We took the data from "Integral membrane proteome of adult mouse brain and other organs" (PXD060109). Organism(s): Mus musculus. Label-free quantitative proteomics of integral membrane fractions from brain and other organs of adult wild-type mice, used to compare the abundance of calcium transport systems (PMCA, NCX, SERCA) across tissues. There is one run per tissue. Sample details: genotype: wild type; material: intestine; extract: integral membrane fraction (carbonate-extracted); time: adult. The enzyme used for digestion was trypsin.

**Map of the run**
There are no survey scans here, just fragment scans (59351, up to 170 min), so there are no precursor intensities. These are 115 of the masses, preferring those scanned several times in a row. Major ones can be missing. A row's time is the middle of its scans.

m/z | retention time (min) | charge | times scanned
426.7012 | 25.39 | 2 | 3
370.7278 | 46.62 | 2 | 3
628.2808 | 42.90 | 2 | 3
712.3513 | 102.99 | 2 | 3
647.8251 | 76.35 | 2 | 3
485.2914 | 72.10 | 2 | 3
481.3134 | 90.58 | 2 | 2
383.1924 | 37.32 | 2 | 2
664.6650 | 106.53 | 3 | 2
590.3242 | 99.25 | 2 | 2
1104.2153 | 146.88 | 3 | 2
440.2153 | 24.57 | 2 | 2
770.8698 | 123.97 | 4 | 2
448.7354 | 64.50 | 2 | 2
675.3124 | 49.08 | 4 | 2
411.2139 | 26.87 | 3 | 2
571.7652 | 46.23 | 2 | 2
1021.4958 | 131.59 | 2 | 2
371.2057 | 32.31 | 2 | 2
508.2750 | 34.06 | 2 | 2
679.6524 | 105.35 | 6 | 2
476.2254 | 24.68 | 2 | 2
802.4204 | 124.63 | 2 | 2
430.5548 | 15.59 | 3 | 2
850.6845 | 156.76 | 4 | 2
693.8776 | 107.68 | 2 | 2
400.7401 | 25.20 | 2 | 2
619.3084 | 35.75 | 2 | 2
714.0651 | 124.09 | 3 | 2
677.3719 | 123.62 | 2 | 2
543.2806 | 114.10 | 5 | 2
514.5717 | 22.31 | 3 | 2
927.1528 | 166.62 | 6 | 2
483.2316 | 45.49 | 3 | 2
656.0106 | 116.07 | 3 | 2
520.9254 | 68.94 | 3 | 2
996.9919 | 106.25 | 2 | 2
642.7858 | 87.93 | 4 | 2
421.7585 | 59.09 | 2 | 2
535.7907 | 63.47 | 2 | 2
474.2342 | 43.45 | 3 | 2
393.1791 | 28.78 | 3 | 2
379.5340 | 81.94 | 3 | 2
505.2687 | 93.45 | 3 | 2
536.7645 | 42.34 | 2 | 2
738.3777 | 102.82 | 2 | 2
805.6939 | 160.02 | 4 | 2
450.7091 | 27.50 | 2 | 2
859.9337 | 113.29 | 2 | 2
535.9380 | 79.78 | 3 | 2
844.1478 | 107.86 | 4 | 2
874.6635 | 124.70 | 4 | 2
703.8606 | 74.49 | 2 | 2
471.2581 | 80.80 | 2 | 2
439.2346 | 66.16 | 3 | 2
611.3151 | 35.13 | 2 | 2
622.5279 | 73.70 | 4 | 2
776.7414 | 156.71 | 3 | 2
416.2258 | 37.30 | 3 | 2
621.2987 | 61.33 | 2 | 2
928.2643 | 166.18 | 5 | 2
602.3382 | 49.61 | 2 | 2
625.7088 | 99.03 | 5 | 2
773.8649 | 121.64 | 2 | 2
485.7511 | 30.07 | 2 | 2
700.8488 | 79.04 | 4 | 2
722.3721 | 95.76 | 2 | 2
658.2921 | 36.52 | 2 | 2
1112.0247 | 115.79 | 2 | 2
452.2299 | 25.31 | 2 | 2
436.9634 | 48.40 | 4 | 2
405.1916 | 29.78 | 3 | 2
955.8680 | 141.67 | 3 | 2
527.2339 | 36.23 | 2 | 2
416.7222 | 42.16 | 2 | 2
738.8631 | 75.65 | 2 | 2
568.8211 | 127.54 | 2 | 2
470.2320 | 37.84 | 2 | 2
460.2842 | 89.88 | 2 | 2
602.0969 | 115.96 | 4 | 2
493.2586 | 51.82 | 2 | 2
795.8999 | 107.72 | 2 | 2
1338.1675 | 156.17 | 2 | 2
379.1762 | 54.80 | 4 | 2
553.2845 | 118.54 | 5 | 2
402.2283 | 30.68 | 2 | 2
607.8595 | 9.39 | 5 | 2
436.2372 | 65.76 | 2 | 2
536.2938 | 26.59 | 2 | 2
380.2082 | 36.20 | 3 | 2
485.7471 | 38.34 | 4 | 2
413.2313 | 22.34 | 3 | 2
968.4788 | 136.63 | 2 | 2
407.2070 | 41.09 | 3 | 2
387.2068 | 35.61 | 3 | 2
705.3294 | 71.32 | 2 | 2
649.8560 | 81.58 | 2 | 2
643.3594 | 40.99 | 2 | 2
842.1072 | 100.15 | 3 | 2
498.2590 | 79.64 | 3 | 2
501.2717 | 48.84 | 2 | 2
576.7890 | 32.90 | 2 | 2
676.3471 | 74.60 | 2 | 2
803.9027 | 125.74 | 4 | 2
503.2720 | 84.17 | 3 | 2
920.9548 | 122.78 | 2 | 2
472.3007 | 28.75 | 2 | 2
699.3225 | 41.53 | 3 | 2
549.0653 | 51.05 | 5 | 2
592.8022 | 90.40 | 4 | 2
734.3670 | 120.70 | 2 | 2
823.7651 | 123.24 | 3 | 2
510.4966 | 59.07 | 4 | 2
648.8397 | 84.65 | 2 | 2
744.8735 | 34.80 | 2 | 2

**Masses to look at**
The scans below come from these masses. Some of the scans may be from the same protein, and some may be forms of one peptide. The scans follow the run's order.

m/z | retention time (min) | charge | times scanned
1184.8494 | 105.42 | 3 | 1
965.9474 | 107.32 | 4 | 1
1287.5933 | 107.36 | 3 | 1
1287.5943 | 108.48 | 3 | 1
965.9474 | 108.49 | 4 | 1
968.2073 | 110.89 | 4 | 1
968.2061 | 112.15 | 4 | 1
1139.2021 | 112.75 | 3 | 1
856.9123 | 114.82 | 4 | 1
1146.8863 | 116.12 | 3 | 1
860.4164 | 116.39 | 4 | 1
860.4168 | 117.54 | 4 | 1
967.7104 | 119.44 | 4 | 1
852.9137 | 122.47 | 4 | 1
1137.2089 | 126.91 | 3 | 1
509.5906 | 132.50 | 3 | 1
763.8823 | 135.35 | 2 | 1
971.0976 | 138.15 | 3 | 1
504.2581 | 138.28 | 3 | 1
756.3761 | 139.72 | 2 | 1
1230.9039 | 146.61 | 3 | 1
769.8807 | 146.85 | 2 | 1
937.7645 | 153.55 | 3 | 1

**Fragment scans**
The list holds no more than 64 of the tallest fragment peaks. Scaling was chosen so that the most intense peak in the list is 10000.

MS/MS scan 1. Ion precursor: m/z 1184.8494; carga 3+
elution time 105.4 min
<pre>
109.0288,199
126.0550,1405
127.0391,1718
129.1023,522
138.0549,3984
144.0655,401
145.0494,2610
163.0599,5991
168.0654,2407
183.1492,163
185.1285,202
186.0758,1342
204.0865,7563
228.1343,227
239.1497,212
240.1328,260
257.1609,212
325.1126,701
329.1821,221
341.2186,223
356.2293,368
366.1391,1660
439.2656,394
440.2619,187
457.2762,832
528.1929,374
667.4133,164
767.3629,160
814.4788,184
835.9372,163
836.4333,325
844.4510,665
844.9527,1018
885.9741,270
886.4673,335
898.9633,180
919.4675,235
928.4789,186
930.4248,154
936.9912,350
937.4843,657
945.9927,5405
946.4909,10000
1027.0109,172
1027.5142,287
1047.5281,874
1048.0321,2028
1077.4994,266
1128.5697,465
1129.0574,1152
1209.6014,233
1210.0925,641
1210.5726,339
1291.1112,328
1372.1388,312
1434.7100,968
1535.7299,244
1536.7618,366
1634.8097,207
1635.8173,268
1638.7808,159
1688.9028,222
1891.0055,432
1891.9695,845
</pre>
Sequence: KQVTPLFFYFQN[Glycan:HexNAc2Hex9]R
Confidence: probable, 90%
From: Aminopeptidase N (Anpep, P97449)
Peak identities: 138.0549 HexNAc fragment, 144.0655 HexNAc fragment, 168.0654 HexNAc-2H2O, 186.0758 HexNAc-H2O, 204.0865 HexNAc, 228.1343 internal-QV, 239.1497 b2-H2O, 240.1328 b2-NH3, 257.1609 b2, 329.1821 internal-QVT, 356.2293 b3, 366.1391 HexHexNAc, 439.2656 b4-H2O, 457.2762 b4, 528.1929 Hex2HexNAc, 667.4133 b6, 814.4788 b7, 844.4510 Y0++, 844.9527 Y0++ iso1, 945.9927 Y1++, 946.4909 Y1++ iso1, 1047.5281 Y2++, 1048.0321 Y2++ iso1

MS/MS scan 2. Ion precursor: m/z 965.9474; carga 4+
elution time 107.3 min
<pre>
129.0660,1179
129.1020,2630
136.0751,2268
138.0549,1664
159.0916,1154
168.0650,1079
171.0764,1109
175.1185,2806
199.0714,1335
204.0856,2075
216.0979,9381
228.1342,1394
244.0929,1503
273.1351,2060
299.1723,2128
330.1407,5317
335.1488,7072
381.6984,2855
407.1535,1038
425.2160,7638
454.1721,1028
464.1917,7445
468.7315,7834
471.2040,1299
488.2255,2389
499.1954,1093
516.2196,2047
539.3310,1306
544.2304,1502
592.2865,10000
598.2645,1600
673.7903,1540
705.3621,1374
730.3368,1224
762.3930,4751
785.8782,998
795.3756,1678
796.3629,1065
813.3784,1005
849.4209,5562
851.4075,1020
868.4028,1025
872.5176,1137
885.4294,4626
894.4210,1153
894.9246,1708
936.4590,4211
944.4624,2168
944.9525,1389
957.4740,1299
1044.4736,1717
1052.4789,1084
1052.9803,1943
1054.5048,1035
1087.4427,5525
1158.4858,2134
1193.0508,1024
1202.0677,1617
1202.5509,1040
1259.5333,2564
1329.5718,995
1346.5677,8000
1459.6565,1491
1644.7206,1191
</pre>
Sequence: TNNWVNRPPTLM[Oxidation]EQYNEINAISTAC[Trioxidation]SSGLKEC[Carbamidomethyl]R
Confidence: favoured, 75%
Next best: TNNWVNRPP[Oxidation]TLMEQYNEINAISTAC[Trioxidation]SSGLKEC[Carbamidomethyl]R [outside chance, 5%]; TNNWVNRP[Oxidation]PTLMEQYNEINAISTAC[Trioxidation]SSGLKEC[Carbamidomethyl]R [outside chance, 5%]
The doubt is over which residue is modified.
From: Aminopeptidase N (Anpep, P97449)
Peak identities (first sequence): 136.0751 Imm-Y, 159.0916 Imm-W, 175.1185 y1, 199.0714 b2-NH3, 216.0979 b2, 228.1342 internal-IN, 244.0929 internal-NE, 299.1723 internal-INA, 330.1407 b3, 335.1488 y2, 381.6984 y6++, 407.1535 internal-YNE, 425.2160 y7++, 464.1917 y3, 468.7315 y8++, 488.2255 a4, 499.1954 b4-NH3, 516.2196 b4, 544.2304 y9++, 592.2865 y4, 598.2645 b5-NH3, 673.7903 y12++, 762.3930 y6, 849.4209 y7, 868.4028 b7-NH3, 885.4294 b7, 936.4590 y8, 1052.4789 b17++, 1052.9803 b17++ iso1, 1087.4427 y9, 1158.4858 y10, 1193.0508 b20-NH3++, 1259.5333 y11, 1346.5677 y12, 1459.6565 y13, 1644.7206 y15

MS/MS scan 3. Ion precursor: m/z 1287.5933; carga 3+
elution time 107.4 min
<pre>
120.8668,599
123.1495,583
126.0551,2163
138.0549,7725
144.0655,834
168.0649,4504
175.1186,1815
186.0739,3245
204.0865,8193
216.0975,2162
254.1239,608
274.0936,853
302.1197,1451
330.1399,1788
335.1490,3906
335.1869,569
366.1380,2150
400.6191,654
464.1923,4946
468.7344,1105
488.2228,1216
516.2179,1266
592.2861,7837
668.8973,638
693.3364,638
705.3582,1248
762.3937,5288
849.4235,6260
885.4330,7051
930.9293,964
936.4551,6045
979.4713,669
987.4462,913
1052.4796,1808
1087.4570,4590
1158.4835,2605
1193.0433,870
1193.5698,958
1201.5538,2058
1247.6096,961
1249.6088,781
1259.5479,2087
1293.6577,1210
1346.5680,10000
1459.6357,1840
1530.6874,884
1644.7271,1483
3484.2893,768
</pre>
Sequence: TNNWVNRPPTLM[Oxidation]EQYNEINAISTAC[Trioxidation]SSGLKEC[Carbamidomethyl]R
Confidence: probable, 90%
From: Aminopeptidase N (Anpep, P97449)
Peak identities: 175.1186 y1, 216.0975 b2, 330.1399 b3, 335.1490 y2, 464.1923 y3, 468.7344 y8++, 488.2228 a4, 516.2179 b4, 592.2861 y4, 762.3937 y6, 849.4235 y7, 885.4330 b7, 930.9293 b15++, 936.4551 y8, 1052.4796 b17++, 1087.4570 y9, 1158.4835 y10, 1193.0433 b20-NH3++, 1201.5538 b20++, 1259.5479 y11, 1293.6577 b11, 1346.5680 y12, 1459.6357 y13, 1530.6874 y14, 1644.7271 y15

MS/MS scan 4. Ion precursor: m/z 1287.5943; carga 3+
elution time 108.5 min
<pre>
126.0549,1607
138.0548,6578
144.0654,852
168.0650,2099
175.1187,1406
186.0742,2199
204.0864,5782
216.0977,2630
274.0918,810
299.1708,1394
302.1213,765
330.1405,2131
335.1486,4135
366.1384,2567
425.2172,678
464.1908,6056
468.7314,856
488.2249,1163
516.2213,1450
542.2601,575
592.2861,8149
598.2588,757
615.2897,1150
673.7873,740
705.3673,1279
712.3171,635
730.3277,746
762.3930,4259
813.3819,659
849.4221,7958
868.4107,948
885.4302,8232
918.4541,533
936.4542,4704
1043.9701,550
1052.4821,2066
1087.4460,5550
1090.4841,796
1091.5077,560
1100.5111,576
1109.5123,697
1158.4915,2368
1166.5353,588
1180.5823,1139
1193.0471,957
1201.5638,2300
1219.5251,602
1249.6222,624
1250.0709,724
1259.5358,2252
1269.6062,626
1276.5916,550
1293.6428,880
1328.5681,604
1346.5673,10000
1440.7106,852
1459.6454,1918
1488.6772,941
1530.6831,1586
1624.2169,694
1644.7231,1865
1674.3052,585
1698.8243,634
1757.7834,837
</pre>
The same precursor as scan 3. Recurring here: scan 3's y8++, y9, y10, y11, y12, y13, y14 and y15.
Sequence: TNNWVNRPPTLM[Oxidation]EQYNEINAISTAC[Trioxidation]SSGLKEC[Carbamidomethyl]R
Confidence: probable, 90%
From: Aminopeptidase N (Anpep, P97449)
Peak identities: 175.1187 y1, 216.0977 b2, 299.1708 internal-INA, 330.1405 b3, 335.1486 y2, 425.2172 y7++, 464.1908 y3, 468.7314 y8++, 488.2249 a4, 516.2213 b4, 592.2861 y4, 598.2588 b5-NH3, 615.2897 b5, 673.7873 y12++, 705.3673 y5, 730.3277 y13++, 762.3930 y6, 849.4221 y7, 868.4107 b7-NH3, 885.4302 b7, 918.4541 y8-H2O, 936.4542 y8, 1043.9701 b17-NH3++, 1052.4821 b17++, 1087.4460 y9, 1100.5111 b18-NH3++, 1158.4915 y10, 1180.5823 b10, 1193.0471 b20-NH3++, 1201.5638 b20++, 1259.5358 y11, 1328.5681 y12-H2O, 1346.5673 y12, 1440.7106 b12, 1459.6454 y13, 1488.6772 y26++, 1530.6831 y14, 1644.7231 y15

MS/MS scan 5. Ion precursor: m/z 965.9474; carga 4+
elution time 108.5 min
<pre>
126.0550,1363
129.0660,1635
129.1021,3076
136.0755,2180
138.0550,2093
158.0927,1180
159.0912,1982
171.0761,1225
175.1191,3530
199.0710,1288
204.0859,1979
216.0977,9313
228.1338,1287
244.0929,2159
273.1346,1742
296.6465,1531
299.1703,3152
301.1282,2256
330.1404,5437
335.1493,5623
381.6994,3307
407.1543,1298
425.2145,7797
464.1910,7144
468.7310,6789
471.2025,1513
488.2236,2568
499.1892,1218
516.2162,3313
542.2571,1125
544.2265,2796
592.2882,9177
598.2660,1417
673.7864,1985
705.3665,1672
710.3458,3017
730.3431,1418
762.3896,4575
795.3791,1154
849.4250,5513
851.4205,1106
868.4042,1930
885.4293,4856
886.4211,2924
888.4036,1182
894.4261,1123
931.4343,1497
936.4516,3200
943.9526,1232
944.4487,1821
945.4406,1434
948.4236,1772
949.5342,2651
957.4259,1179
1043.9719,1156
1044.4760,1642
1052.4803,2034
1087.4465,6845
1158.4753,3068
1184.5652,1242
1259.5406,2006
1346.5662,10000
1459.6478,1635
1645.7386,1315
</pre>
The same neutral mass as scan 4, in a different charge state and at about the same time. The peaks in common include scan 4's y8, y8++, y9, y10, y11, y12, y12++ and y13.
Sequence: TNNWVNRPPTLM[Oxidation]EQYNEINAISTAC[Trioxidation]SSGLKEC[Carbamidomethyl]R
Confidence: favoured, 75%
Next best: TNNWVNRPP[Oxidation]TLMEQYNEINAISTAC[Trioxidation]SSGLKEC[Carbamidomethyl]R [outside chance, 5%]; TNNWVNRP[Oxidation]PTLMEQYNEINAISTAC[Trioxidation]SSGLKEC[Carbamidomethyl]R [outside chance, 5%]
The doubt is over which residue is modified.
From: Aminopeptidase N (Anpep, P97449)
Peak identities (first sequence): 136.0755 Imm-Y, 158.0927 y1-NH3, 159.0912 Imm-W, 175.1191 y1, 199.0710 b2-NH3, 216.0977 b2, 228.1338 internal-IN, 244.0929 internal-NE, 273.1346 internal-NW-CO, 296.6465 y4++, 299.1703 internal-INA, 301.1282 internal-NW, 330.1404 b3, 335.1493 y2, 381.6994 y6++, 407.1543 internal-YNE, 425.2145 y7++, 464.1910 y3, 468.7310 y8++, 488.2236 a4, 499.1892 b4-NH3, 516.2162 b4, 544.2265 y9++, 592.2882 y4, 598.2660 b5-NH3, 673.7864 y12++, 705.3665 y5, 762.3896 y6, 849.4250 y7, 868.4042 b7-NH3, 885.4293 b7, 936.4516 y8, 1043.9719 b17-NH3++, 1044.4760 b17-NH3++ iso1, 1052.4803 b17++, 1087.4465 y9, 1158.4753 y10, 1259.5406 y11, 1346.5662 y12, 1459.6478 y13

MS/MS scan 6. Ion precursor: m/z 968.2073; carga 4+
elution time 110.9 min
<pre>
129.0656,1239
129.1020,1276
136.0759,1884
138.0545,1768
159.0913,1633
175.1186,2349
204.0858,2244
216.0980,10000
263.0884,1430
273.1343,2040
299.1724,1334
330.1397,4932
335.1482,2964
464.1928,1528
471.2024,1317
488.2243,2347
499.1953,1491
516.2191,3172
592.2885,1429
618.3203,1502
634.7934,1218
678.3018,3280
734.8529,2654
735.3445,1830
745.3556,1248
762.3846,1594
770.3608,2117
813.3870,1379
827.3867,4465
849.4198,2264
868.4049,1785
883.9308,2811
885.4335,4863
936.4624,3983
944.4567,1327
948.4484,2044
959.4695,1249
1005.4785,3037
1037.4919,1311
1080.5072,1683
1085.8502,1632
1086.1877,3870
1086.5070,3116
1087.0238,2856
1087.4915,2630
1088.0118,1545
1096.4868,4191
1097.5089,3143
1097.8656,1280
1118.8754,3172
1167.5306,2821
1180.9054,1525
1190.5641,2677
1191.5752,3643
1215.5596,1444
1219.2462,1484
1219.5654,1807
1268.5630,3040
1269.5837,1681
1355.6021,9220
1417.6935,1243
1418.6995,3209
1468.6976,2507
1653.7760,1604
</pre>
Against scan 4, the neutral mass is about 9.04 Da heavier. Recurring here: scan 4's b7, y1, y2, y3, y4, y6, y7 and y8. Shifted by that mass, divided by the ion's charge: that scan's y9 to 1096.4868, y10 to 1167.5306, y11 to 1268.5630, y12 to 1355.6021, y12++ to 678.3018.
Sequence: TNNWVNRPPTLM[Oxidation]EQYNEINAISTAC[Carbamidomethyl]SSGLKEC[Carbamidomethyl]R
Confidence: secure, 99%
From: Aminopeptidase N (Anpep, P97449)
Peak identities: 136.0759 Imm-Y, 159.0913 Imm-W, 175.1186 y1, 216.0980 b2, 299.1724 internal-INA, 330.1397 b3, 335.1482 y2, 464.1928 y3, 488.2243 a4, 499.1953 b4-NH3, 516.2191 b4, 592.2885 y4, 634.7934 y11++, 678.3018 y12++, 734.8529 y13++, 745.3556 y6-NH3, 762.3846 y6, 770.3608 y14++, 827.3867 y15++, 849.4198 y7, 868.4049 b7-NH3, 883.9308 y16++, 885.4335 b7, 936.4624 y8, 948.4484 y17++, 1005.4785 y18++, 1085.8502 y28+++, 1086.1877 y28+++ iso1, 1087.0238 y19++, 1096.4868 y9, 1118.8754 y29+++, 1167.5306 y10, 1180.9054 y30+++, 1215.5596 y21++, 1268.5630 y11, 1355.6021 y12, 1468.6976 y13, 1653.7760 y15

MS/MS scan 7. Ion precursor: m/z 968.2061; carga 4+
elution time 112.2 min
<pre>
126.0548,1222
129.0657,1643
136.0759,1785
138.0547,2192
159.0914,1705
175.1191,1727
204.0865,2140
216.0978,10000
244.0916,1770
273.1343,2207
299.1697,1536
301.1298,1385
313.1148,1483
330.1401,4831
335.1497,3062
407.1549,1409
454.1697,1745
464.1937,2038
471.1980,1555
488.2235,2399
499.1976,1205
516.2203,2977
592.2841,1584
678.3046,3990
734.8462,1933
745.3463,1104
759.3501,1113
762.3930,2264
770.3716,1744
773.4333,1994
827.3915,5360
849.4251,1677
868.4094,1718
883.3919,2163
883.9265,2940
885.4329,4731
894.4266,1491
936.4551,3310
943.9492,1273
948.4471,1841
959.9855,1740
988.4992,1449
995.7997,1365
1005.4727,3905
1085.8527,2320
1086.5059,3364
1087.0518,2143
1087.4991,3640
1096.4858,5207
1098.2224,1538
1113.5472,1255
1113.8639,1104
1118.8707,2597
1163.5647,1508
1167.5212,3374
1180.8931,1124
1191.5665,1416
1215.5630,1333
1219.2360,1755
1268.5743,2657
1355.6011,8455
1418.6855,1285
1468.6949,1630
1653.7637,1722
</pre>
Same precursor as scan 6. Shared peaks include that scan's y15++, y16++, y17++, y18++, y21++, y28+++, y29+++ and y30+++.
Sequence: TNNWVNRPPTLM[Oxidation]EQYNEINAISTAC[Carbamidomethyl]SSGLKEC[Carbamidomethyl]R
Confidence: secure, 99%
From: Aminopeptidase N (Anpep, P97449)
Peak identities: 136.0759 Imm-Y, 159.0914 Imm-W, 175.1191 y1, 216.0978 b2, 244.0916 internal-NE, 273.1343 internal-NW-CO, 299.1697 internal-INA, 301.1298 internal-NW, 313.1148 b3-NH3, 330.1401 b3, 335.1497 y2, 407.1549 internal-YNE, 464.1937 y3, 488.2235 a4, 499.1976 b4-NH3, 516.2203 b4, 592.2841 y4, 678.3046 y12++, 734.8462 y13++, 762.3930 y6, 770.3716 y14++, 827.3915 y15++, 849.4251 y7, 868.4094 b7-NH3, 883.9265 y16++, 885.4329 b7, 936.4551 y8, 948.4471 y17++, 995.7997 y26+++, 1005.4727 y18++, 1085.8527 y28+++, 1096.4858 y9, 1118.8707 y29+++, 1163.5647 b10-NH3, 1167.5212 y10, 1180.8931 y30+++, 1215.5630 y21++, 1268.5743 y11, 1355.6011 y12, 1468.6949 y13, 1653.7637 y15

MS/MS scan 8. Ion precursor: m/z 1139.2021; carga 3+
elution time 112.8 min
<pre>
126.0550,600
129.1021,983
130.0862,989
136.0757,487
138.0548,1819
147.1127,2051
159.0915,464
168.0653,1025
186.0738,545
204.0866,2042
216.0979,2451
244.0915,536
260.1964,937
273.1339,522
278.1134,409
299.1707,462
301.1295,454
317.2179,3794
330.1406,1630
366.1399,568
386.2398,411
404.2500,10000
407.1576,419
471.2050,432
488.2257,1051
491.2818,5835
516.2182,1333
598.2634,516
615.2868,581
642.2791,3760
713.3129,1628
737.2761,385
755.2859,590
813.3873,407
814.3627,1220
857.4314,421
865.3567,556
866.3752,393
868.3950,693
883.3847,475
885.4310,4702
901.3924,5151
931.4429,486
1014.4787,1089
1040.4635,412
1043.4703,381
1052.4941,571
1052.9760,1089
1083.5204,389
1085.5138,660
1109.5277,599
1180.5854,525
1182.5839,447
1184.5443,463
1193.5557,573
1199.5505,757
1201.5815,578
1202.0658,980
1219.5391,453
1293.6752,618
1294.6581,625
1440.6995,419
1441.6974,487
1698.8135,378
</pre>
Against scan 3, the neutral mass is about 445.17 Da lighter. Recurring here: scan 3's b2, b3, b4, b7 and b11. Shifted by that mass: that scan's y4 to 147.1127 (y1 here), y6 to 317.2179 (y3 here), y7 to 404.2500 (y4 here), y8 to 491.2818 (y5 here), y9 to 642.2791 (y6 here).
Sequence: TNNWVNRPPTLM[Oxidation]EQYNEINAISTAC[Trioxidation]SSGLK
Confidence: probable, 90%
From: Aminopeptidase N (Anpep, P97449)
Peak identities: 129.1021 y1-H2O, 130.0862 y1-NH3, 136.0757 Imm-Y, 147.1127 y1, 159.0915 Imm-W, 216.0979 b2, 244.0915 internal-NE, 260.1964 y2, 273.1339 internal-NW-CO, 278.1134 internal-YN, 299.1707 internal-INA, 301.1295 internal-NW, 317.2179 y3, 330.1406 b3, 386.2398 y4-H2O, 404.2500 y4, 407.1576 internal-YNE, 488.2257 a4, 491.2818 y5, 516.2182 b4, 598.2634 b5-NH3, 615.2868 b5, 642.2791 y6, 713.3129 y7, 814.3627 y8, 857.4314 a7, 883.3847 y9-H2O, 885.4310 b7, 901.3924 y9, 1014.4787 y10, 1043.4703 b17-H2O++, 1085.5138 y11, 1180.5854 b10, 1199.5505 y12, 1293.6752 b11, 1440.6995 b12, 1441.6974 b12 iso1

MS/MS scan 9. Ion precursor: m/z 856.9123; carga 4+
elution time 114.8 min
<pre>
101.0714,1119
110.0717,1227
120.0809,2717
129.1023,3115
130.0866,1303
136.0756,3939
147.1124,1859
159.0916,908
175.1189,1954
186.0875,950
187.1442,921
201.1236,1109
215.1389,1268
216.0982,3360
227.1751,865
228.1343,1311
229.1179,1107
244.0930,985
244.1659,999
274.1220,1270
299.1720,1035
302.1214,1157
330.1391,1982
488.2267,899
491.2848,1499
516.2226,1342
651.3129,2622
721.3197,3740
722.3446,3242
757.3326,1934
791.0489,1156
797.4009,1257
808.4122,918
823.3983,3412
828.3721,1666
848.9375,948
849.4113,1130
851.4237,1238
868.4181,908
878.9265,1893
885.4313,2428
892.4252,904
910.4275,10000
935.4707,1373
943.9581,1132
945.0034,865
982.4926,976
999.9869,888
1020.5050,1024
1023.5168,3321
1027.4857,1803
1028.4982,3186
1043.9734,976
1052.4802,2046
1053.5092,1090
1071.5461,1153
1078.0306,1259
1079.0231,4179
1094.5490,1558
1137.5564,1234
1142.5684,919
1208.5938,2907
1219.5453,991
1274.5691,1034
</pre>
Against scan 8, the neutral mass is about 9.04 Da heavier. Recurring here: that scan's b2, b3, b4, b7, y1 and y5. Shifted by that mass: that scan's y6 to 651.3129, y7 to 722.3446, y8 to 823.3983, y9 to 910.4275, y10 to 1023.5168.
Sequence: TNNWVNRPPTLM[Oxidation]EQYNEINAISTAC[Carbamidomethyl]SSGLK
Confidence: secure, 99%
From: Aminopeptidase N (Anpep, P97449)
Peak identities: 101.0714 Imm-Q, 129.1023 y1-H2O, 130.0866 y1-NH3, 136.0756 Imm-Y, 147.1124 y1, 159.0916 Imm-W, 186.0875 internal-NA, 187.1442 internal-TL-CO, 201.1236 internal-IS, 215.1389 internal-TL, 216.0982 b2, 228.1343 internal-IN, 244.0930 internal-NE, 299.1720 internal-INA, 330.1391 b3, 488.2267 a4, 491.2848 y5, 516.2226 b4, 651.3129 y6, 722.3446 y7, 823.3983 y8, 849.4113 b14++, 868.4181 b7-NH3, 885.4313 b7, 892.4252 y9-H2O, 910.4275 y9, 982.4926 b8, 1023.5168 y10, 1043.9734 b17-NH3++, 1052.4802 b17++, 1094.5490 y11, 1208.5938 y12

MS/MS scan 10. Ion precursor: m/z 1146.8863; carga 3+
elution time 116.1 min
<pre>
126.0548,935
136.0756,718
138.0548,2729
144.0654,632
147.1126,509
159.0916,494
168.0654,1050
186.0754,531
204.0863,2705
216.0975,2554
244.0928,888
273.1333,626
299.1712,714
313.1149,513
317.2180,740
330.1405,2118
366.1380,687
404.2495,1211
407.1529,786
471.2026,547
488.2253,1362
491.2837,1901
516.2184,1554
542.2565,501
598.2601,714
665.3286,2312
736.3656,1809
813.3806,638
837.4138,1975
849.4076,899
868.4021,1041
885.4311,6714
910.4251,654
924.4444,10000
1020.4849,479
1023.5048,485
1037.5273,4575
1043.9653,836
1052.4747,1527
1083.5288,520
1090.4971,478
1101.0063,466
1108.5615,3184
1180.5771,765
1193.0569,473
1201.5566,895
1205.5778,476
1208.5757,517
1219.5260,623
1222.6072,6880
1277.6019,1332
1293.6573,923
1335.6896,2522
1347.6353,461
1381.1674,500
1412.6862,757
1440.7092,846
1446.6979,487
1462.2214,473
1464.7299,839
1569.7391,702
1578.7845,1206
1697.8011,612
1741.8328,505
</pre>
Relative to scan 9, this peptide measures about 14.02 Da heavier. Shared peaks include scan 9's b2, b3, b4, b7, b14++, b17++, y1 and y5. Moved by the same mass: scan 9's y6 to 665.3286, y7 to 736.3656, y8 to 837.4138, y9 to 924.4444, y10 to 1037.5273.
Sequence: TNNWVNRPPTLM[Oxidation]EQYNEINAISTAC[Propionamide]SSGLK
Confidence: probable, 90%
From: Aminopeptidase N (Anpep, P97449)
Peak identities: 136.0756 Imm-Y, 147.1126 y1, 159.0916 Imm-W, 216.0975 b2, 244.0928 internal-NE, 299.1712 internal-INA, 313.1149 b3-NH3, 317.2180 y3, 330.1405 b3, 404.2495 y4, 407.1529 internal-YNE, 488.2253 a4, 491.2837 y5, 516.2184 b4, 598.2601 b5-NH3, 665.3286 y6, 736.3656 y7, 837.4138 y8, 849.4076 b14++, 868.4021 b7-NH3, 885.4311 b7, 924.4444 y9, 1037.5273 y10, 1043.9653 b17-NH3++, 1052.4747 b17++, 1108.5615 y11, 1180.5771 b10, 1193.0569 b20-NH3++, 1201.5566 b20++, 1205.5778 y12-NH3, 1222.6072 y12, 1277.6019 y23++, 1293.6573 b11, 1335.6896 y13, 1412.6862 y25++, 1440.7092 b12, 1462.2214 y26++, 1464.7299 y14, 1569.7391 b13, 1578.7845 y15, 1697.8011 b14, 1741.8328 y16

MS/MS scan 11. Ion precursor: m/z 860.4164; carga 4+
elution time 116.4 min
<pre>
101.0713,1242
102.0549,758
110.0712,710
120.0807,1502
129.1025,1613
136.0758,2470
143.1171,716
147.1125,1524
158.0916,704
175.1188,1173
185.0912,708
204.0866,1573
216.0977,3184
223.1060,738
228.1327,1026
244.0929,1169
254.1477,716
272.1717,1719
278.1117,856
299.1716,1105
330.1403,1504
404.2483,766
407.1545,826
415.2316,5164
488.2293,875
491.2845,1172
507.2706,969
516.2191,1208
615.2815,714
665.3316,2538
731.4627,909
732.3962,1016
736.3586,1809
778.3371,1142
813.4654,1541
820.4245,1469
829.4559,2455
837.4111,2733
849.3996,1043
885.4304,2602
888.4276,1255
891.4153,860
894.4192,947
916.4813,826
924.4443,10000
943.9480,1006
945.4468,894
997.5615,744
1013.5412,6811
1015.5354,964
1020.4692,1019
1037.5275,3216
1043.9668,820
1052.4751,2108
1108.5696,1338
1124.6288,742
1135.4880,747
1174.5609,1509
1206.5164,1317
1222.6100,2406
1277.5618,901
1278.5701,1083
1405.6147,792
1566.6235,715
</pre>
The same neutral mass as scan 10, at another charge and at about the same time. Recurring here: that scan's y5, y6, y7, y8, y9, y10, y11 and y12.
Sequence: TNNWVNRPPTLM[Oxidation]EQYNEINAISTAC[Propionamide]SSGLK
Confidence: favoured, 70%
Next best: TNNWVNRP[Oxidation]PTLMEQYNEINAISTAC[Propionamide]SSGLK [outside chance, 10%]; TNNWVNRPP[Oxidation]TLMEQYNEINAISTAC[Propionamide]SSGLK [outside chance, 10%]
The doubt is over which residue is modified.
From: Aminopeptidase N (Anpep, P97449)
Peak identities (first sequence): 101.0713 Imm-Q, 102.0549 Imm-E, 129.1025 y1-H2O, 136.0758 Imm-Y, 147.1125 y1, 216.0977 b2, 228.1327 internal-IN, 244.0929 internal-NE, 278.1117 internal-YN, 299.1716 internal-INA, 330.1403 b3, 404.2483 y4, 407.1545 internal-YNE, 491.2845 y5, 516.2191 b4, 615.2815 b5, 665.3316 y6, 736.3586 y7, 837.4111 y8, 849.3996 b14++, 885.4304 b7, 924.4443 y9, 1037.5275 y10, 1043.9668 b17-NH3++, 1052.4751 b17++, 1108.5696 y11, 1222.6100 y12

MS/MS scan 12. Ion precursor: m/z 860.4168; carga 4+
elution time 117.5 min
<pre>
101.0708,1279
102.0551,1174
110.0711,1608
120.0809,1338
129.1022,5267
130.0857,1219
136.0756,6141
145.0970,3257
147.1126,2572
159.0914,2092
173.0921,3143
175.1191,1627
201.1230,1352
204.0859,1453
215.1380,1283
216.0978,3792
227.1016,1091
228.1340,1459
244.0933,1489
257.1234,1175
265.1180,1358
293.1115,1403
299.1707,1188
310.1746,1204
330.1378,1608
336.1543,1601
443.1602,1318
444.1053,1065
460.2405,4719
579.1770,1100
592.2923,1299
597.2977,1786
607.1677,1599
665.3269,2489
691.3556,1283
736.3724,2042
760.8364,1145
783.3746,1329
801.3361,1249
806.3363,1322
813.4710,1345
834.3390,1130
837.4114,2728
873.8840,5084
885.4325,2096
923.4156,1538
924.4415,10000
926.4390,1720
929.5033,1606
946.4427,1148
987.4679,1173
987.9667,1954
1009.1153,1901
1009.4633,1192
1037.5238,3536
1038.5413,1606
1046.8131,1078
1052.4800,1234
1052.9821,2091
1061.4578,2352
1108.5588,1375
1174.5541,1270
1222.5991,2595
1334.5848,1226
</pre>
Sequence: TNNWVNRPPTLM[Oxidation]EQYNEINAISTAC[Propionamide]SSGLK
Confidence: outside chance, 30%
Next best: other [favoured, 70%]
From: Aminopeptidase N (Anpep, P97449), if the peptide is right
Peak identities: 101.0708 Imm-Q, 102.0551 Imm-E, 129.1022 y1-H2O, 130.0857 y1-NH3, 136.0756 Imm-Y, 147.1126 y1, 159.0914 Imm-W, 216.0978 b2, 299.1707 internal-INA, 330.1378 b3, 665.3269 y6, 736.3724 y7, 837.4114 y8, 885.4325 b7, 924.4415 y9, 926.4390 y17-H2O++, 987.9667 b16++, 1037.5238 y10, 1052.4800 b17++, 1052.9821 b17++ iso1, 1108.5588 y11, 1222.5991 y12

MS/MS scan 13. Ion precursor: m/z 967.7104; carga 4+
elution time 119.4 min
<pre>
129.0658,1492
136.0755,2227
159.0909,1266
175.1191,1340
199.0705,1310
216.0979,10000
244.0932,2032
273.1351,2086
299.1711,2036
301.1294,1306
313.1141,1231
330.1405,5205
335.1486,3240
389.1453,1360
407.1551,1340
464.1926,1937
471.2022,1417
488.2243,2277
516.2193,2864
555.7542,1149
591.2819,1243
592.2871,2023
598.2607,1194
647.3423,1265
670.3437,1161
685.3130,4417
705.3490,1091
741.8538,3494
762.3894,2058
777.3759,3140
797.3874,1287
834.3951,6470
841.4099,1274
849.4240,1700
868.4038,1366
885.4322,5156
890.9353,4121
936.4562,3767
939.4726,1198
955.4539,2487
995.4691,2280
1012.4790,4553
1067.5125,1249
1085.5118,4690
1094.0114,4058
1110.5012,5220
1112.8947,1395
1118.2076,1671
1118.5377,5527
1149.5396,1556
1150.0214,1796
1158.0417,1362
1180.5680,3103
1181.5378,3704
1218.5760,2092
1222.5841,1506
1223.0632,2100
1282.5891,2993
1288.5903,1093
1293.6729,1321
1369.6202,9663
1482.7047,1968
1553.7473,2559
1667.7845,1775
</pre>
Against scan 7, this peptide measures about 1.98 Da lighter. Recurring here: scan 7's b7, y1, y2, y3, y4, y6, y7 and y8. Moved by the same mass, divided by the ion's charge: that scan's y29+++ to 1118.2076.
Sequence: TNNWVNRPPTLMEQYNEINAISTAC[Propionamide]SSGLKEC[Carbamidomethyl]R
Confidence: probable, 90%
From: Aminopeptidase N (Anpep, P97449)
Peak identities: 136.0755 Imm-Y, 159.0909 Imm-W, 175.1191 y1, 199.0705 b2-NH3, 216.0979 b2, 244.0932 internal-NE, 273.1351 internal-NW-CO, 299.1711 internal-INA, 301.1294 internal-NW, 313.1141 b3-NH3, 330.1405 b3, 335.1486 y2, 389.1453 internal-YNE-H2O, 407.1551 internal-YNE, 464.1926 y3, 488.2243 a4, 516.2193 b4, 555.7542 y9++, 592.2871 y4, 598.2607 b5-NH3, 647.3423 b11++, 685.3130 y12++, 741.8538 y13++, 762.3894 y6, 777.3759 b13++, 834.3951 y15++, 841.4099 b14++, 849.4240 y7, 868.4038 b7-NH3, 885.4322 b7, 890.9353 y16++, 936.4562 y8, 955.4539 y17++, 1012.4790 y18++, 1094.0114 y19++, 1110.5012 y9, 1118.2076 y29+++, 1118.5377 y29+++ iso1, 1149.5396 b19-NH3++, 1158.0417 b19++, 1181.5378 y10, 1282.5891 y11, 1293.6729 b11, 1369.6202 y12, 1482.7047 y13, 1553.7473 b13, 1667.7845 y15

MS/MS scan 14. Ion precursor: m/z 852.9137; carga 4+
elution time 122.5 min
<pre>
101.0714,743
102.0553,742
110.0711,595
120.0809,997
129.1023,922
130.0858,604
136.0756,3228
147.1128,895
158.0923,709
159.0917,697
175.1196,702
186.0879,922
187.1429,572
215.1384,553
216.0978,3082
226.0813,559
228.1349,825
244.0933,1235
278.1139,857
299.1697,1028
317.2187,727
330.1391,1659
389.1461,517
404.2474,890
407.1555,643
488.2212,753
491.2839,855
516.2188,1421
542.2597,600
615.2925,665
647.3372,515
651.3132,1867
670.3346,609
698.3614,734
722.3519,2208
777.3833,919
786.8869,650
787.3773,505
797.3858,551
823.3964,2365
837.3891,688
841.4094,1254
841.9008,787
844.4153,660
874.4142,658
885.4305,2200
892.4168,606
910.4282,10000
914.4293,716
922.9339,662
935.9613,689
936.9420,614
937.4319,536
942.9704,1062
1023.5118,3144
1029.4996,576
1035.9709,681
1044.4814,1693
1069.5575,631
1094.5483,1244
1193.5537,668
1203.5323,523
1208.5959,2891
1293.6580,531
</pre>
Against scan 9, this peptide measures about 15.99 Da lighter. Recurring here: that scan's y5, y6, y7, y8, y9, y10, y11 and y12. Moved by the same mass, divided by the ion's charge: scan 9's b14++ to 841.4094, b17++ to 1044.4814.
Sequence: TNNWVNRPPTLMEQYNEINAISTAC[Carbamidomethyl]SSGLK
Confidence: secure, 99%
From: Aminopeptidase N (Anpep, P97449)
Peak identities: 101.0714 Imm-Q, 102.0553 Imm-E, 129.1023 y1-H2O, 130.0858 y1-NH3, 136.0756 Imm-Y, 147.1128 y1, 158.0923 internal-NA-CO, 159.0917 Imm-W, 186.0879 internal-NA, 187.1429 internal-TL-CO, 215.1384 internal-TL, 216.0978 b2, 226.0813 internal-NE-H2O, 228.1349 internal-IN, 244.0933 internal-NE, 278.1139 internal-YN, 299.1697 internal-INA, 317.2187 y3, 330.1391 b3, 389.1461 internal-MEQ, 404.2474 y4, 407.1555 internal-YNE, 488.2212 a4, 491.2839 y5, 516.2188 b4, 615.2925 b5, 647.3372 b11++, 651.3132 y6, 722.3519 y7, 777.3833 b13++, 823.3964 y8, 841.4094 b14++, 885.4305 b7, 892.4168 y9-H2O, 910.4282 y9, 914.4293 b15-NH3++, 922.9339 b15++, 1023.5118 y10, 1035.9709 b17-NH3++, 1044.4814 b17++, 1094.5483 y11, 1193.5537 b20++, 1208.5959 y12, 1293.6580 b11

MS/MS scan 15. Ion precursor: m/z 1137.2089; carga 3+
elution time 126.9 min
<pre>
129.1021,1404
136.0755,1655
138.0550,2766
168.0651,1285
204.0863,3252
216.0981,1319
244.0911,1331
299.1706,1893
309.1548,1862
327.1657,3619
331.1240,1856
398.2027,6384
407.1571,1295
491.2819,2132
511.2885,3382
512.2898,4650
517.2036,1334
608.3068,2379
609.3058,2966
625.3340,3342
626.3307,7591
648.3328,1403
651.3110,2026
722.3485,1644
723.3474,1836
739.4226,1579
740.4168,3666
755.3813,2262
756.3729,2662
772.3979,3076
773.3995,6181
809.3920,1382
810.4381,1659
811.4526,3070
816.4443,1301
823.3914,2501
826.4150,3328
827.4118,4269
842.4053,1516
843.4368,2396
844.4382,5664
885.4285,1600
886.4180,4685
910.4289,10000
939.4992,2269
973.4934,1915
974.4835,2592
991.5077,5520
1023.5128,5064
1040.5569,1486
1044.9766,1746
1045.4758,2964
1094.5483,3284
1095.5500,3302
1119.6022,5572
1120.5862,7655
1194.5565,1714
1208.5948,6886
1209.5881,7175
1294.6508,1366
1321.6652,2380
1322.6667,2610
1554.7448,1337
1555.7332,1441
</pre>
Compared with scan 14, the neutral mass is about 0.98 Da heavier. Shared peaks include scan 14's y5, y6, y7, y8, y9, y10, y11 and y12. Shifted by that mass, divided by the ion's charge: that scan's b3 to 331.1240, b4 to 517.2036, b7 to 886.4180, b11 to 1294.6508, b17++ to 1044.9766.
Sequence: TNN[Deamidated]WVNRPPTLMEQYNEINAISTAC[Carbamidomethyl]SSGLK
Confidence: probable, 90%
Next best: TN[Deamidated]NWVNRPPTLMEQYNEINAISTAC[Carbamidomethyl]SSGLK [outside chance, 10%]
The doubt is over which residue is modified.
From: Aminopeptidase N (Anpep, P97449)
Peak identities (first sequence): 129.1021 y1-H2O, 136.0755 Imm-Y, 216.0981 b2, 299.1706 internal-INA, 331.1240 b3, 407.1571 internal-YNE, 491.2819 y5, 517.2036 b4, 651.3110 y6, 722.3485 y7, 823.3914 y8, 886.4180 b7, 910.4289 y9, 1023.5128 y10, 1044.9766 b17++, 1045.4758 b17++ iso1, 1094.5483 y11, 1095.5500 y11 iso1, 1208.5948 y12, 1209.5881 y12 iso1, 1294.6508 b11, 1321.6652 y13, 1322.6667 y13 iso1, 1554.7448 b13

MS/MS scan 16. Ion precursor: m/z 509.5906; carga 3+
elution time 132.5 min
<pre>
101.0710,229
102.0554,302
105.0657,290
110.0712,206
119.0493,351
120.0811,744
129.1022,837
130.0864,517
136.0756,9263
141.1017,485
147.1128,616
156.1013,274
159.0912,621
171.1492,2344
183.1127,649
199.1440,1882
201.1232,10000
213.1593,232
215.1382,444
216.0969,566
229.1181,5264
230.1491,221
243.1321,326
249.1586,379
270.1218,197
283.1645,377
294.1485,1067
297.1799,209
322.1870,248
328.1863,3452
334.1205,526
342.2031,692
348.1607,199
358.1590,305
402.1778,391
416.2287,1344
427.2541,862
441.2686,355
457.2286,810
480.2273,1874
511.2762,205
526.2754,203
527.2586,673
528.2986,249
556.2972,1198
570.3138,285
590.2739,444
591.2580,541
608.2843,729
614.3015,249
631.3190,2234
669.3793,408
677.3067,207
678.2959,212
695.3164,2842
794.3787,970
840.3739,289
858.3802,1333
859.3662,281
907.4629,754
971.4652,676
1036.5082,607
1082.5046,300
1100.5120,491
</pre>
Sequence: DLVVELYSQWM[Oxidation]K
Confidence: secure, 99%
From: Aminopeptidase N (Anpep, P97449)
Peak identities: 101.0710 Imm-Q, 102.0554 Imm-E, 129.1022 y1-H2O, 130.0864 y1-NH3, 136.0756 Imm-Y, 147.1128 y1, 159.0912 Imm-W, 171.1492 internal-VV-CO, 199.1440 internal-VV, 201.1232 a2, 213.1593 internal-LV, 215.1382 internal-EL-CO, 216.0969 internal-SQ, 229.1181 b2, 230.1491 y2-CH4SO, 243.1321 internal-EL, 294.1485 y2, 328.1863 b3, 334.1205 internal-WM[Oxidation], 342.2031 internal-VEL, 348.1607 y5++, 402.1778 internal-SQW, 416.2287 y3-CH4SO, 427.2541 b4, 441.2686 internal-LVVE, 480.2273 y3, 528.2986 a5, 556.2972 b5, 590.2739 y4-H2O, 591.2580 y4-NH3, 608.2843 y4, 631.3190 y5-CH4SO, 669.3793 b6, 677.3067 y5-H2O, 678.2959 y5-NH3, 695.3164 y5, 794.3787 y6-CH4SO, 840.3739 y6-H2O, 858.3802 y6, 907.4629 y7-CH4SO, 971.4652 y7, 1036.5082 y8-CH4SO, 1082.5046 y8-H2O, 1100.5120 y8

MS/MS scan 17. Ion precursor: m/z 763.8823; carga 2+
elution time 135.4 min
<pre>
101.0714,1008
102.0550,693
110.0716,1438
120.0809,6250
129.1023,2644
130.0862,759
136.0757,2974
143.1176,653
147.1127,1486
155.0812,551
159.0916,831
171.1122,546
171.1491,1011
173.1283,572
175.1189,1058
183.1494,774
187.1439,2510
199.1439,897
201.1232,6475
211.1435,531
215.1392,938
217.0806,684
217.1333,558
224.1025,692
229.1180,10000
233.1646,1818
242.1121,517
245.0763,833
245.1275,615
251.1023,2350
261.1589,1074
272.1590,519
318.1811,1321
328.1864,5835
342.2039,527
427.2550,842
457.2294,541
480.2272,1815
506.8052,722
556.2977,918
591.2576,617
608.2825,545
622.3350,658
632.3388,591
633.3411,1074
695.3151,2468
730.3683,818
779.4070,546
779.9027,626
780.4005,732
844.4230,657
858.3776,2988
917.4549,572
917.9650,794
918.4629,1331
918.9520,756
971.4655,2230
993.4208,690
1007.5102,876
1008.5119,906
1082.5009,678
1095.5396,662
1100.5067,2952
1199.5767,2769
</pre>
The same neutral mass as scan 16, in a different charge state, but 3 min later. The peaks in common include that scan's b5, y1, y3, y4, y5, y6, y7 and y8.
Sequence: DLVVELYSQWM[Oxidation]K
Confidence: secure, 99%
From: Aminopeptidase N (Anpep, P97449)
Peak identities: 101.0714 Imm-Q, 102.0550 Imm-E, 129.1023 y1-H2O, 130.0862 y1-NH3, 136.0757 Imm-Y, 147.1127 y1, 159.0916 Imm-W, 171.1491 internal-VV-CO, 199.1439 internal-VV, 201.1232 a2, 229.1180 b2, 251.1023 internal-YS, 328.1864 b3, 342.2039 internal-VEL, 427.2550 b4, 480.2272 y3, 556.2977 b5, 591.2576 y4-NH3, 608.2825 y4, 695.3151 y5, 858.3776 y6, 971.4655 y7, 1082.5009 y8-H2O, 1100.5067 y8, 1199.5767 y9

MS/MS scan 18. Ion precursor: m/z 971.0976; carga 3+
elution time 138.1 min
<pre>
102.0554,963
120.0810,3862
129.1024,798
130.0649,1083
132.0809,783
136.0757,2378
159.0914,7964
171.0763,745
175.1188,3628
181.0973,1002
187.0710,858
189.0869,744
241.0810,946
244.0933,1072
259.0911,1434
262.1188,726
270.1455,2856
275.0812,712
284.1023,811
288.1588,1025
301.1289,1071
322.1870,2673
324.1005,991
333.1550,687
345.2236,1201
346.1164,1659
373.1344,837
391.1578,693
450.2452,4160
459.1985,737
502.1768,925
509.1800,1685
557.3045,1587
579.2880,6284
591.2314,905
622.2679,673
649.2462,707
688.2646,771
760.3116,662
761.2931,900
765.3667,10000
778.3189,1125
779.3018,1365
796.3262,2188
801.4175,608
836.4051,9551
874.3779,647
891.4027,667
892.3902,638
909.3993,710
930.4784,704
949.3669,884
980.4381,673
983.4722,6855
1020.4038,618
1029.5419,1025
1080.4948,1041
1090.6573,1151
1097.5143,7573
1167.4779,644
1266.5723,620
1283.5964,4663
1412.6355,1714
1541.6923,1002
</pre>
Sequence: STVYC[Carbamidomethyl]NAIAFGGEEEWNFAWEQFR
Confidence: secure, 99%
From: Aminopeptidase N (Anpep, P97449)
Peak identities: 102.0554 Imm-E, 120.0810 Imm-F, 136.0757 Imm-Y, 159.0914 Imm-W, 171.0763 b2-H2O, 175.1188 y1, 187.0710 internal-GE, 189.0869 b2, 241.0810 internal-EE-H2O, 244.0933 internal-GGE, 259.0911 internal-EE, 262.1188 internal-NF, 270.1455 b3-H2O, 275.0812 internal-C[Carbamidomethyl]N, 288.1588 b3, 301.1289 internal-WN, 322.1870 y2, 324.1005 internal-YC[Carbamidomethyl], 333.1550 internal-NFA, 346.1164 internal-C[Carbamidomethyl]NA, 373.1344 internal-GGEE, 391.1578 internal-FGGE, 450.2452 y3, 459.1985 internal-C[Carbamidomethyl]NAI, 509.1800 internal-YC[Carbamidomethyl]NA, 579.2880 y4, 765.3667 y5, 778.3189 b7-H2O, 779.3018 b7-NH3, 796.3262 b7, 836.4051 y6, 891.4027 b8-H2O, 892.3902 b8-NH3, 983.4722 y7, 1080.4948 y8-NH3, 1097.5143 y8, 1266.5723 y9-NH3, 1283.5964 y9, 1412.6355 y10, 1541.6923 y11

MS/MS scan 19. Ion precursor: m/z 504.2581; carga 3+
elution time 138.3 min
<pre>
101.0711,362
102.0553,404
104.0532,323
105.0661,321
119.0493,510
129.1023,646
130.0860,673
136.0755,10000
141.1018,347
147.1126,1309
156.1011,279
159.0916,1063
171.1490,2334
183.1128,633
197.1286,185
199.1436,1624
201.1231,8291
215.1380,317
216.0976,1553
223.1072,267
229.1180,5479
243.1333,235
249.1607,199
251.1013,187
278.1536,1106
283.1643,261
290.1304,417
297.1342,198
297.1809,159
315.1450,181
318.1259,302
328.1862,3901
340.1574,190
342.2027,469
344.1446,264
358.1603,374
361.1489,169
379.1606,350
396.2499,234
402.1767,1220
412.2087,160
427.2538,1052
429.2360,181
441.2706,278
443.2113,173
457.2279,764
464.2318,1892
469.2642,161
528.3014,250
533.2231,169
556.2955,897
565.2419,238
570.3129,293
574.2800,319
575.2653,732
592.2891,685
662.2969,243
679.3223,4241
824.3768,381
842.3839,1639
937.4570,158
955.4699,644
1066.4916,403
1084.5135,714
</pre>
Relative to scan 16, this peptide measures about 16.00 Da lighter. The peaks in common include that scan's b2, b3, b4, b5 and y1. Shifted by that mass: that scan's y2 to 278.1536, y3 to 464.2318, y4 to 592.2891, y5 to 679.3223, y6 to 842.3839.
Sequence: DLVVELYSQWMK
Confidence: secure, 99%
From: Aminopeptidase N (Anpep, P97449)
Peak identities: 101.0711 Imm-Q, 102.0553 Imm-E, 104.0532 Imm-M, 129.1023 y1-H2O, 130.0860 y1-NH3, 136.0755 Imm-Y, 147.1126 y1, 159.0916 Imm-W, 171.1490 internal-VV-CO, 199.1436 internal-VV, 201.1231 a2, 215.1380 internal-EL-CO, 216.0976 internal-SQ, 223.1072 internal-YS-CO, 229.1180 b2, 243.1333 internal-EL, 251.1013 internal-YS, 278.1536 y2, 290.1304 internal-WM-CO, 315.1450 internal-QW, 318.1259 internal-WM, 328.1862 b3, 342.2027 internal-VEL, 361.1489 internal-YSQ-H2O, 379.1606 internal-YSQ, 402.1767 internal-SQW, 427.2538 b4, 441.2706 internal-LVVE, 464.2318 y3, 528.3014 a5, 556.2955 b5, 565.2419 internal-YSQW, 574.2800 y4-H2O, 575.2653 y4-NH3, 592.2891 y4, 662.2969 y5-NH3, 679.3223 y5, 824.3768 y6-H2O, 842.3839 y6, 937.4570 y7-H2O, 955.4699 y7, 1066.4916 y8-H2O, 1084.5135 y8

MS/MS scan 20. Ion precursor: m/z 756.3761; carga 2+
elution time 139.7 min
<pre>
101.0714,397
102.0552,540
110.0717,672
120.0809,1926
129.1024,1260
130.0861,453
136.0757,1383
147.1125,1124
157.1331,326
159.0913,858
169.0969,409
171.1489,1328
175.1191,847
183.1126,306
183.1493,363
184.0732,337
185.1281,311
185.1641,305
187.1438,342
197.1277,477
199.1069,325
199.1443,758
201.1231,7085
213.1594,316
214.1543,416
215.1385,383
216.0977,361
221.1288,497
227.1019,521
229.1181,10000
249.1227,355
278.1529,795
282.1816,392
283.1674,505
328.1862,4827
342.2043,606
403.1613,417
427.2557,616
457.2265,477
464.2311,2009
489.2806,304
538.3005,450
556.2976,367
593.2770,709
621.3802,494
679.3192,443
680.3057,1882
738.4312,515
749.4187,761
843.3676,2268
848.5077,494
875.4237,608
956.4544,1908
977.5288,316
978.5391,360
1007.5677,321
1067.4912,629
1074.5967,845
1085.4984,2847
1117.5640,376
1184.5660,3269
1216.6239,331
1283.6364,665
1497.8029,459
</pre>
Compared with scan 19, this peptide measures about 0.99 Da heavier. Recurring here: that scan's b2, b3, b4, b5, y1, y2 and y3. Moved by the same mass: that scan's y4 to 593.2770, y5 to 680.3057, y6 to 843.3676, y7 to 956.4544, y8 to 1085.4984.
Sequence: DLVVELYSQ[Deamidated]WMK
Confidence: secure, 99%
From: Aminopeptidase N (Anpep, P97449)
Peak identities: 102.0552 Imm-E, 129.1024 y1-H2O, 130.0861 y1-NH3, 136.0757 Imm-Y, 147.1125 y1, 159.0913 Imm-W, 171.1489 internal-VV-CO, 185.1641 internal-LV-CO, 199.1443 internal-VV, 201.1231 a2, 213.1594 internal-LV, 229.1181 b2, 278.1529 y2, 328.1862 b3, 342.2043 internal-VEL, 403.1613 internal-SQ[Deamidated]W, 427.2557 b4, 464.2311 y3, 556.2976 b5, 593.2770 y4, 680.3057 y5, 843.3676 y6, 956.4544 y7, 1067.4912 y8-H2O, 1085.4984 y8, 1184.5660 y9, 1283.6364 y10

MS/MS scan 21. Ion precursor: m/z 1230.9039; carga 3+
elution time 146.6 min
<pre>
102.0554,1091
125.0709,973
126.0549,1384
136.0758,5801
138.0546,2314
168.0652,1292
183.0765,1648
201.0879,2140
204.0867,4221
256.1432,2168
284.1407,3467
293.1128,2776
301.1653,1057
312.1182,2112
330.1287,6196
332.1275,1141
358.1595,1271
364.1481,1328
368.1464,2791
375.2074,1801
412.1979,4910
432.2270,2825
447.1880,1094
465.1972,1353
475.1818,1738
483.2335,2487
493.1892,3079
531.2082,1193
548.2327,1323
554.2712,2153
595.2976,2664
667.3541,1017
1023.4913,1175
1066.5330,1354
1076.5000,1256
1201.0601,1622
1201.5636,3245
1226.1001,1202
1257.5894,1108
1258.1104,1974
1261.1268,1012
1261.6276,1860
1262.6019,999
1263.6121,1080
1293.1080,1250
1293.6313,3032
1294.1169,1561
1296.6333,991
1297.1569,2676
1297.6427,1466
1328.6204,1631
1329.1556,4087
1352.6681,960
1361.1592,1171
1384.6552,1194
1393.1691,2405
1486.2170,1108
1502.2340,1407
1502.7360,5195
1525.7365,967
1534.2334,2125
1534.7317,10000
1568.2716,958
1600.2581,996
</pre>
Sequence: EAEYMPWQAALSSLNYFTLM[Oxidation]FDRSEVYGPMK
Confidence: probable, 90%
From: Aminopeptidase N (Anpep, P97449)
Peak identities: 102.0554 a1, 136.0758 Imm-Y, 183.0765 b2-H2O, 201.0879 b2, 312.1182 b3-H2O, 330.1287 b3, 364.1481 internal-AEY, 375.2074 y3, 412.1979 y7++, 432.2270 y4, 465.1972 a4, 475.1818 b4-H2O, 483.2335 internal-PWQA, 493.1892 b4, 554.2712 internal-PWQAA, 595.2976 y5, 667.3541 internal-PWQAAL, 1066.5330 y9, 1201.0601 y20++, 1201.5636 y20++ iso1, 1257.5894 y21++, 1261.1268 y22-CH4SO++, 1261.6276 y22-CH4SO++ iso1, 1293.1080 y22++, 1328.6204 y11, 1502.2340 y26-CH4SO++, 1525.7365 y26-NH3++, 1534.2334 y26++

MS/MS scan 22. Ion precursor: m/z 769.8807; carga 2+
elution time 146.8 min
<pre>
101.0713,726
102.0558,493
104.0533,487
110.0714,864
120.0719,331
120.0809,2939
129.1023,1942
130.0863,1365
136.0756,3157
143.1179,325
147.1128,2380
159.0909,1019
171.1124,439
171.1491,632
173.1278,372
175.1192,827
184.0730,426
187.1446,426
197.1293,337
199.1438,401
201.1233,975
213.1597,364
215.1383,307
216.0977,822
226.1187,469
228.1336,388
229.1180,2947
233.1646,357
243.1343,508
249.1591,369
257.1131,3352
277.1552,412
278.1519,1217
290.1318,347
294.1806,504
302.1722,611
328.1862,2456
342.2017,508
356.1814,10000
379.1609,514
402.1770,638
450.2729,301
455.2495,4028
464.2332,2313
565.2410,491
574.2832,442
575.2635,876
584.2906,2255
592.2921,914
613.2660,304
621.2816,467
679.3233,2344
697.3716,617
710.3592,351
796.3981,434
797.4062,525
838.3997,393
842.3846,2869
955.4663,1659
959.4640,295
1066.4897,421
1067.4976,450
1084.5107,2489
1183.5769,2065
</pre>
Relative to scan 19, this peptide measures about 27.99 Da heavier. Recurring here: scan 19's y1, y2, y3, y4, y5, y6, y7 and y8. Shifted by that mass: that scan's b2 to 257.1131, b3 to 356.1814, b4 to 455.2495, b5 to 584.2906.
Sequence: [Formyl]-DLVVELYSQWMK
Confidence: probable, 90%
From: Aminopeptidase N (Anpep, P97449)
Peak identities: 101.0713 Imm-Q, 102.0558 Imm-E, 104.0533 Imm-M, 129.1023 y1-H2O, 130.0863 y1-NH3, 136.0756 Imm-Y, 147.1128 y1, 159.0909 Imm-W, 171.1491 internal-VV-CO, 199.1438 internal-VV, 213.1597 internal-LV, 215.1383 internal-EL-CO, 216.0977 internal-SQ, 229.1180 a2, 243.1343 internal-EL, 249.1591 internal-LY-CO, 257.1131 b2, 277.1552 internal-LY, 278.1519 y2, 328.1862 a3, 342.2017 internal-VEL, 356.1814 b3, 379.1609 internal-YSQ, 402.1770 internal-SQW, 455.2495 b4, 464.2332 y3, 565.2410 internal-YSQW, 574.2832 y4-H2O, 575.2635 y4-NH3, 584.2906 b5, 592.2921 y4, 679.3233 y5, 697.3716 b6, 842.3846 y6, 955.4663 y7, 1066.4897 y8-H2O, 1067.4976 y8-NH3, 1084.5107 y8, 1183.5769 y9

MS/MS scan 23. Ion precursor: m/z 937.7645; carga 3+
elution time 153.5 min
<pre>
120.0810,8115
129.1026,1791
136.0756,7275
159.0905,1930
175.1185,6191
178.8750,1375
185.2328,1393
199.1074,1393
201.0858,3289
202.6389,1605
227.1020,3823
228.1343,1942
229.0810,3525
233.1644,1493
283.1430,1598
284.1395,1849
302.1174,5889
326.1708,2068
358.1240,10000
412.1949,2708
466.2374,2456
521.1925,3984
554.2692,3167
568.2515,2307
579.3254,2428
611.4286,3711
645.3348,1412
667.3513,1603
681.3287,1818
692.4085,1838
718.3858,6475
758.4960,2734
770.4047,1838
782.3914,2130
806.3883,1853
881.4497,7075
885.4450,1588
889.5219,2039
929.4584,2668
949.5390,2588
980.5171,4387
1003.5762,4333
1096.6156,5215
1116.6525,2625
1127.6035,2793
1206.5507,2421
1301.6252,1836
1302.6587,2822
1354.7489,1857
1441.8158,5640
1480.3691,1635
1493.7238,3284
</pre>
Sequence: [Formyl]-EAEYMPWQAALSSLNYFTLMFDR
Confidence: uncertain, 40%
Next best: other [uncertain, 60%]
From: Aminopeptidase N (Anpep, P97449), if the peptide is right
Peak identities: 120.0810 Imm-F, 136.0756 Imm-Y, 159.0905 Imm-W, 175.1185 y1, 201.0858 a2, 229.0810 b2, 358.1240 b3, 412.1949 internal-PWQ, 521.1925 b4, 554.2692 internal-PWQAA, 568.2515 y4, 667.3513 internal-PWQAAL, 681.3287 y5, 782.3914 y6, 929.4584 y7, 1206.5507 y9, 1301.6252 y10-H2O, 1493.7238 y12

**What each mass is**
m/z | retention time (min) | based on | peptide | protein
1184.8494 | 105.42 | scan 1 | KQVTPLFFYFQN[Glycan:HexNAc2Hex9]R | Anpep
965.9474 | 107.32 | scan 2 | TNNWVNRPPTLM[Oxidation]EQYNEINAISTAC[Trioxidation]SSGLKEC[Carbamidomethyl]R (site uncertain) | Anpep
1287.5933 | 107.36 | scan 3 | TNNWVNRPPTLM[Oxidation]EQYNEINAISTAC[Trioxidation]SSGLKEC[Carbamidomethyl]R | Anpep
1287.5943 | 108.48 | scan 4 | TNNWVNRPPTLM[Oxidation]EQYNEINAISTAC[Trioxidation]SSGLKEC[Carbamidomethyl]R | Anpep
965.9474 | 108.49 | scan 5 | TNNWVNRPPTLM[Oxidation]EQYNEINAISTAC[Trioxidation]SSGLKEC[Carbamidomethyl]R (site uncertain) | Anpep
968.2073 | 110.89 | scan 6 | TNNWVNRPPTLM[Oxidation]EQYNEINAISTAC[Carbamidomethyl]SSGLKEC[Carbamidomethyl]R | Anpep
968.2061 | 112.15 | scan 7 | TNNWVNRPPTLM[Oxidation]EQYNEINAISTAC[Carbamidomethyl]SSGLKEC[Carbamidomethyl]R | Anpep
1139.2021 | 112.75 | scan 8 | TNNWVNRPPTLM[Oxidation]EQYNEINAISTAC[Trioxidation]SSGLK | Anpep
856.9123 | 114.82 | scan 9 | TNNWVNRPPTLM[Oxidation]EQYNEINAISTAC[Carbamidomethyl]SSGLK | Anpep
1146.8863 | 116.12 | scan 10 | TNNWVNRPPTLM[Oxidation]EQYNEINAISTAC[Propionamide]SSGLK | Anpep
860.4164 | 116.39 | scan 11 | TNNWVNRPPTLM[Oxidation]EQYNEINAISTAC[Propionamide]SSGLK (site uncertain) | Anpep
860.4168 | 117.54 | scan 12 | TNNWVNRPPTLM[Oxidation]EQYNEINAISTAC[Propionamide]SSGLK (only a guess) | Anpep, if the peptide is right
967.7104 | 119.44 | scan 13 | TNNWVNRPPTLMEQYNEINAISTAC[Propionamide]SSGLKEC[Carbamidomethyl]R | Anpep
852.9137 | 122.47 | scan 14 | TNNWVNRPPTLMEQYNEINAISTAC[Carbamidomethyl]SSGLK | Anpep
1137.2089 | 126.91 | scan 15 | TNN[Deamidated]WVNRPPTLMEQYNEINAISTAC[Carbamidomethyl]SSGLK (site uncertain) | Anpep
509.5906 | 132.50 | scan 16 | DLVVELYSQWM[Oxidation]K | Anpep
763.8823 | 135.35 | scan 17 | DLVVELYSQWM[Oxidation]K | Anpep
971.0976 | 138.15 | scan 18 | STVYC[Carbamidomethyl]NAIAFGGEEEWNFAWEQFR | Anpep
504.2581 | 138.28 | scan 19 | DLVVELYSQWMK | Anpep
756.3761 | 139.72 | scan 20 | DLVVELYSQ[Deamidated]WMK | Anpep
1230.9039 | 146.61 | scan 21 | EAEYMPWQAALSSLNYFTLM[Oxidation]FDRSEVYGPMK | Anpep
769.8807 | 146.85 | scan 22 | [Formyl]-DLVVELYSQWMK | Anpep
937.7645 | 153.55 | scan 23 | [Formyl]-EAEYMPWQAALSSLNYFTLMFDR (only a guess) | Anpep, if the peptide is right

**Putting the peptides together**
- Scans 1, 2, 3, 4, 5, 6, 7, 8, 9, 10, 11, 13, 14, 15, 16, 17, 18, 19, 20, 21 and 22: 6 peptides of Aminopeptidase N (Anpep, P97449). These scans cover residues 688-718, 723-780 and 793-816 of its 966 residues. Scans 12 and 23 may belong here too.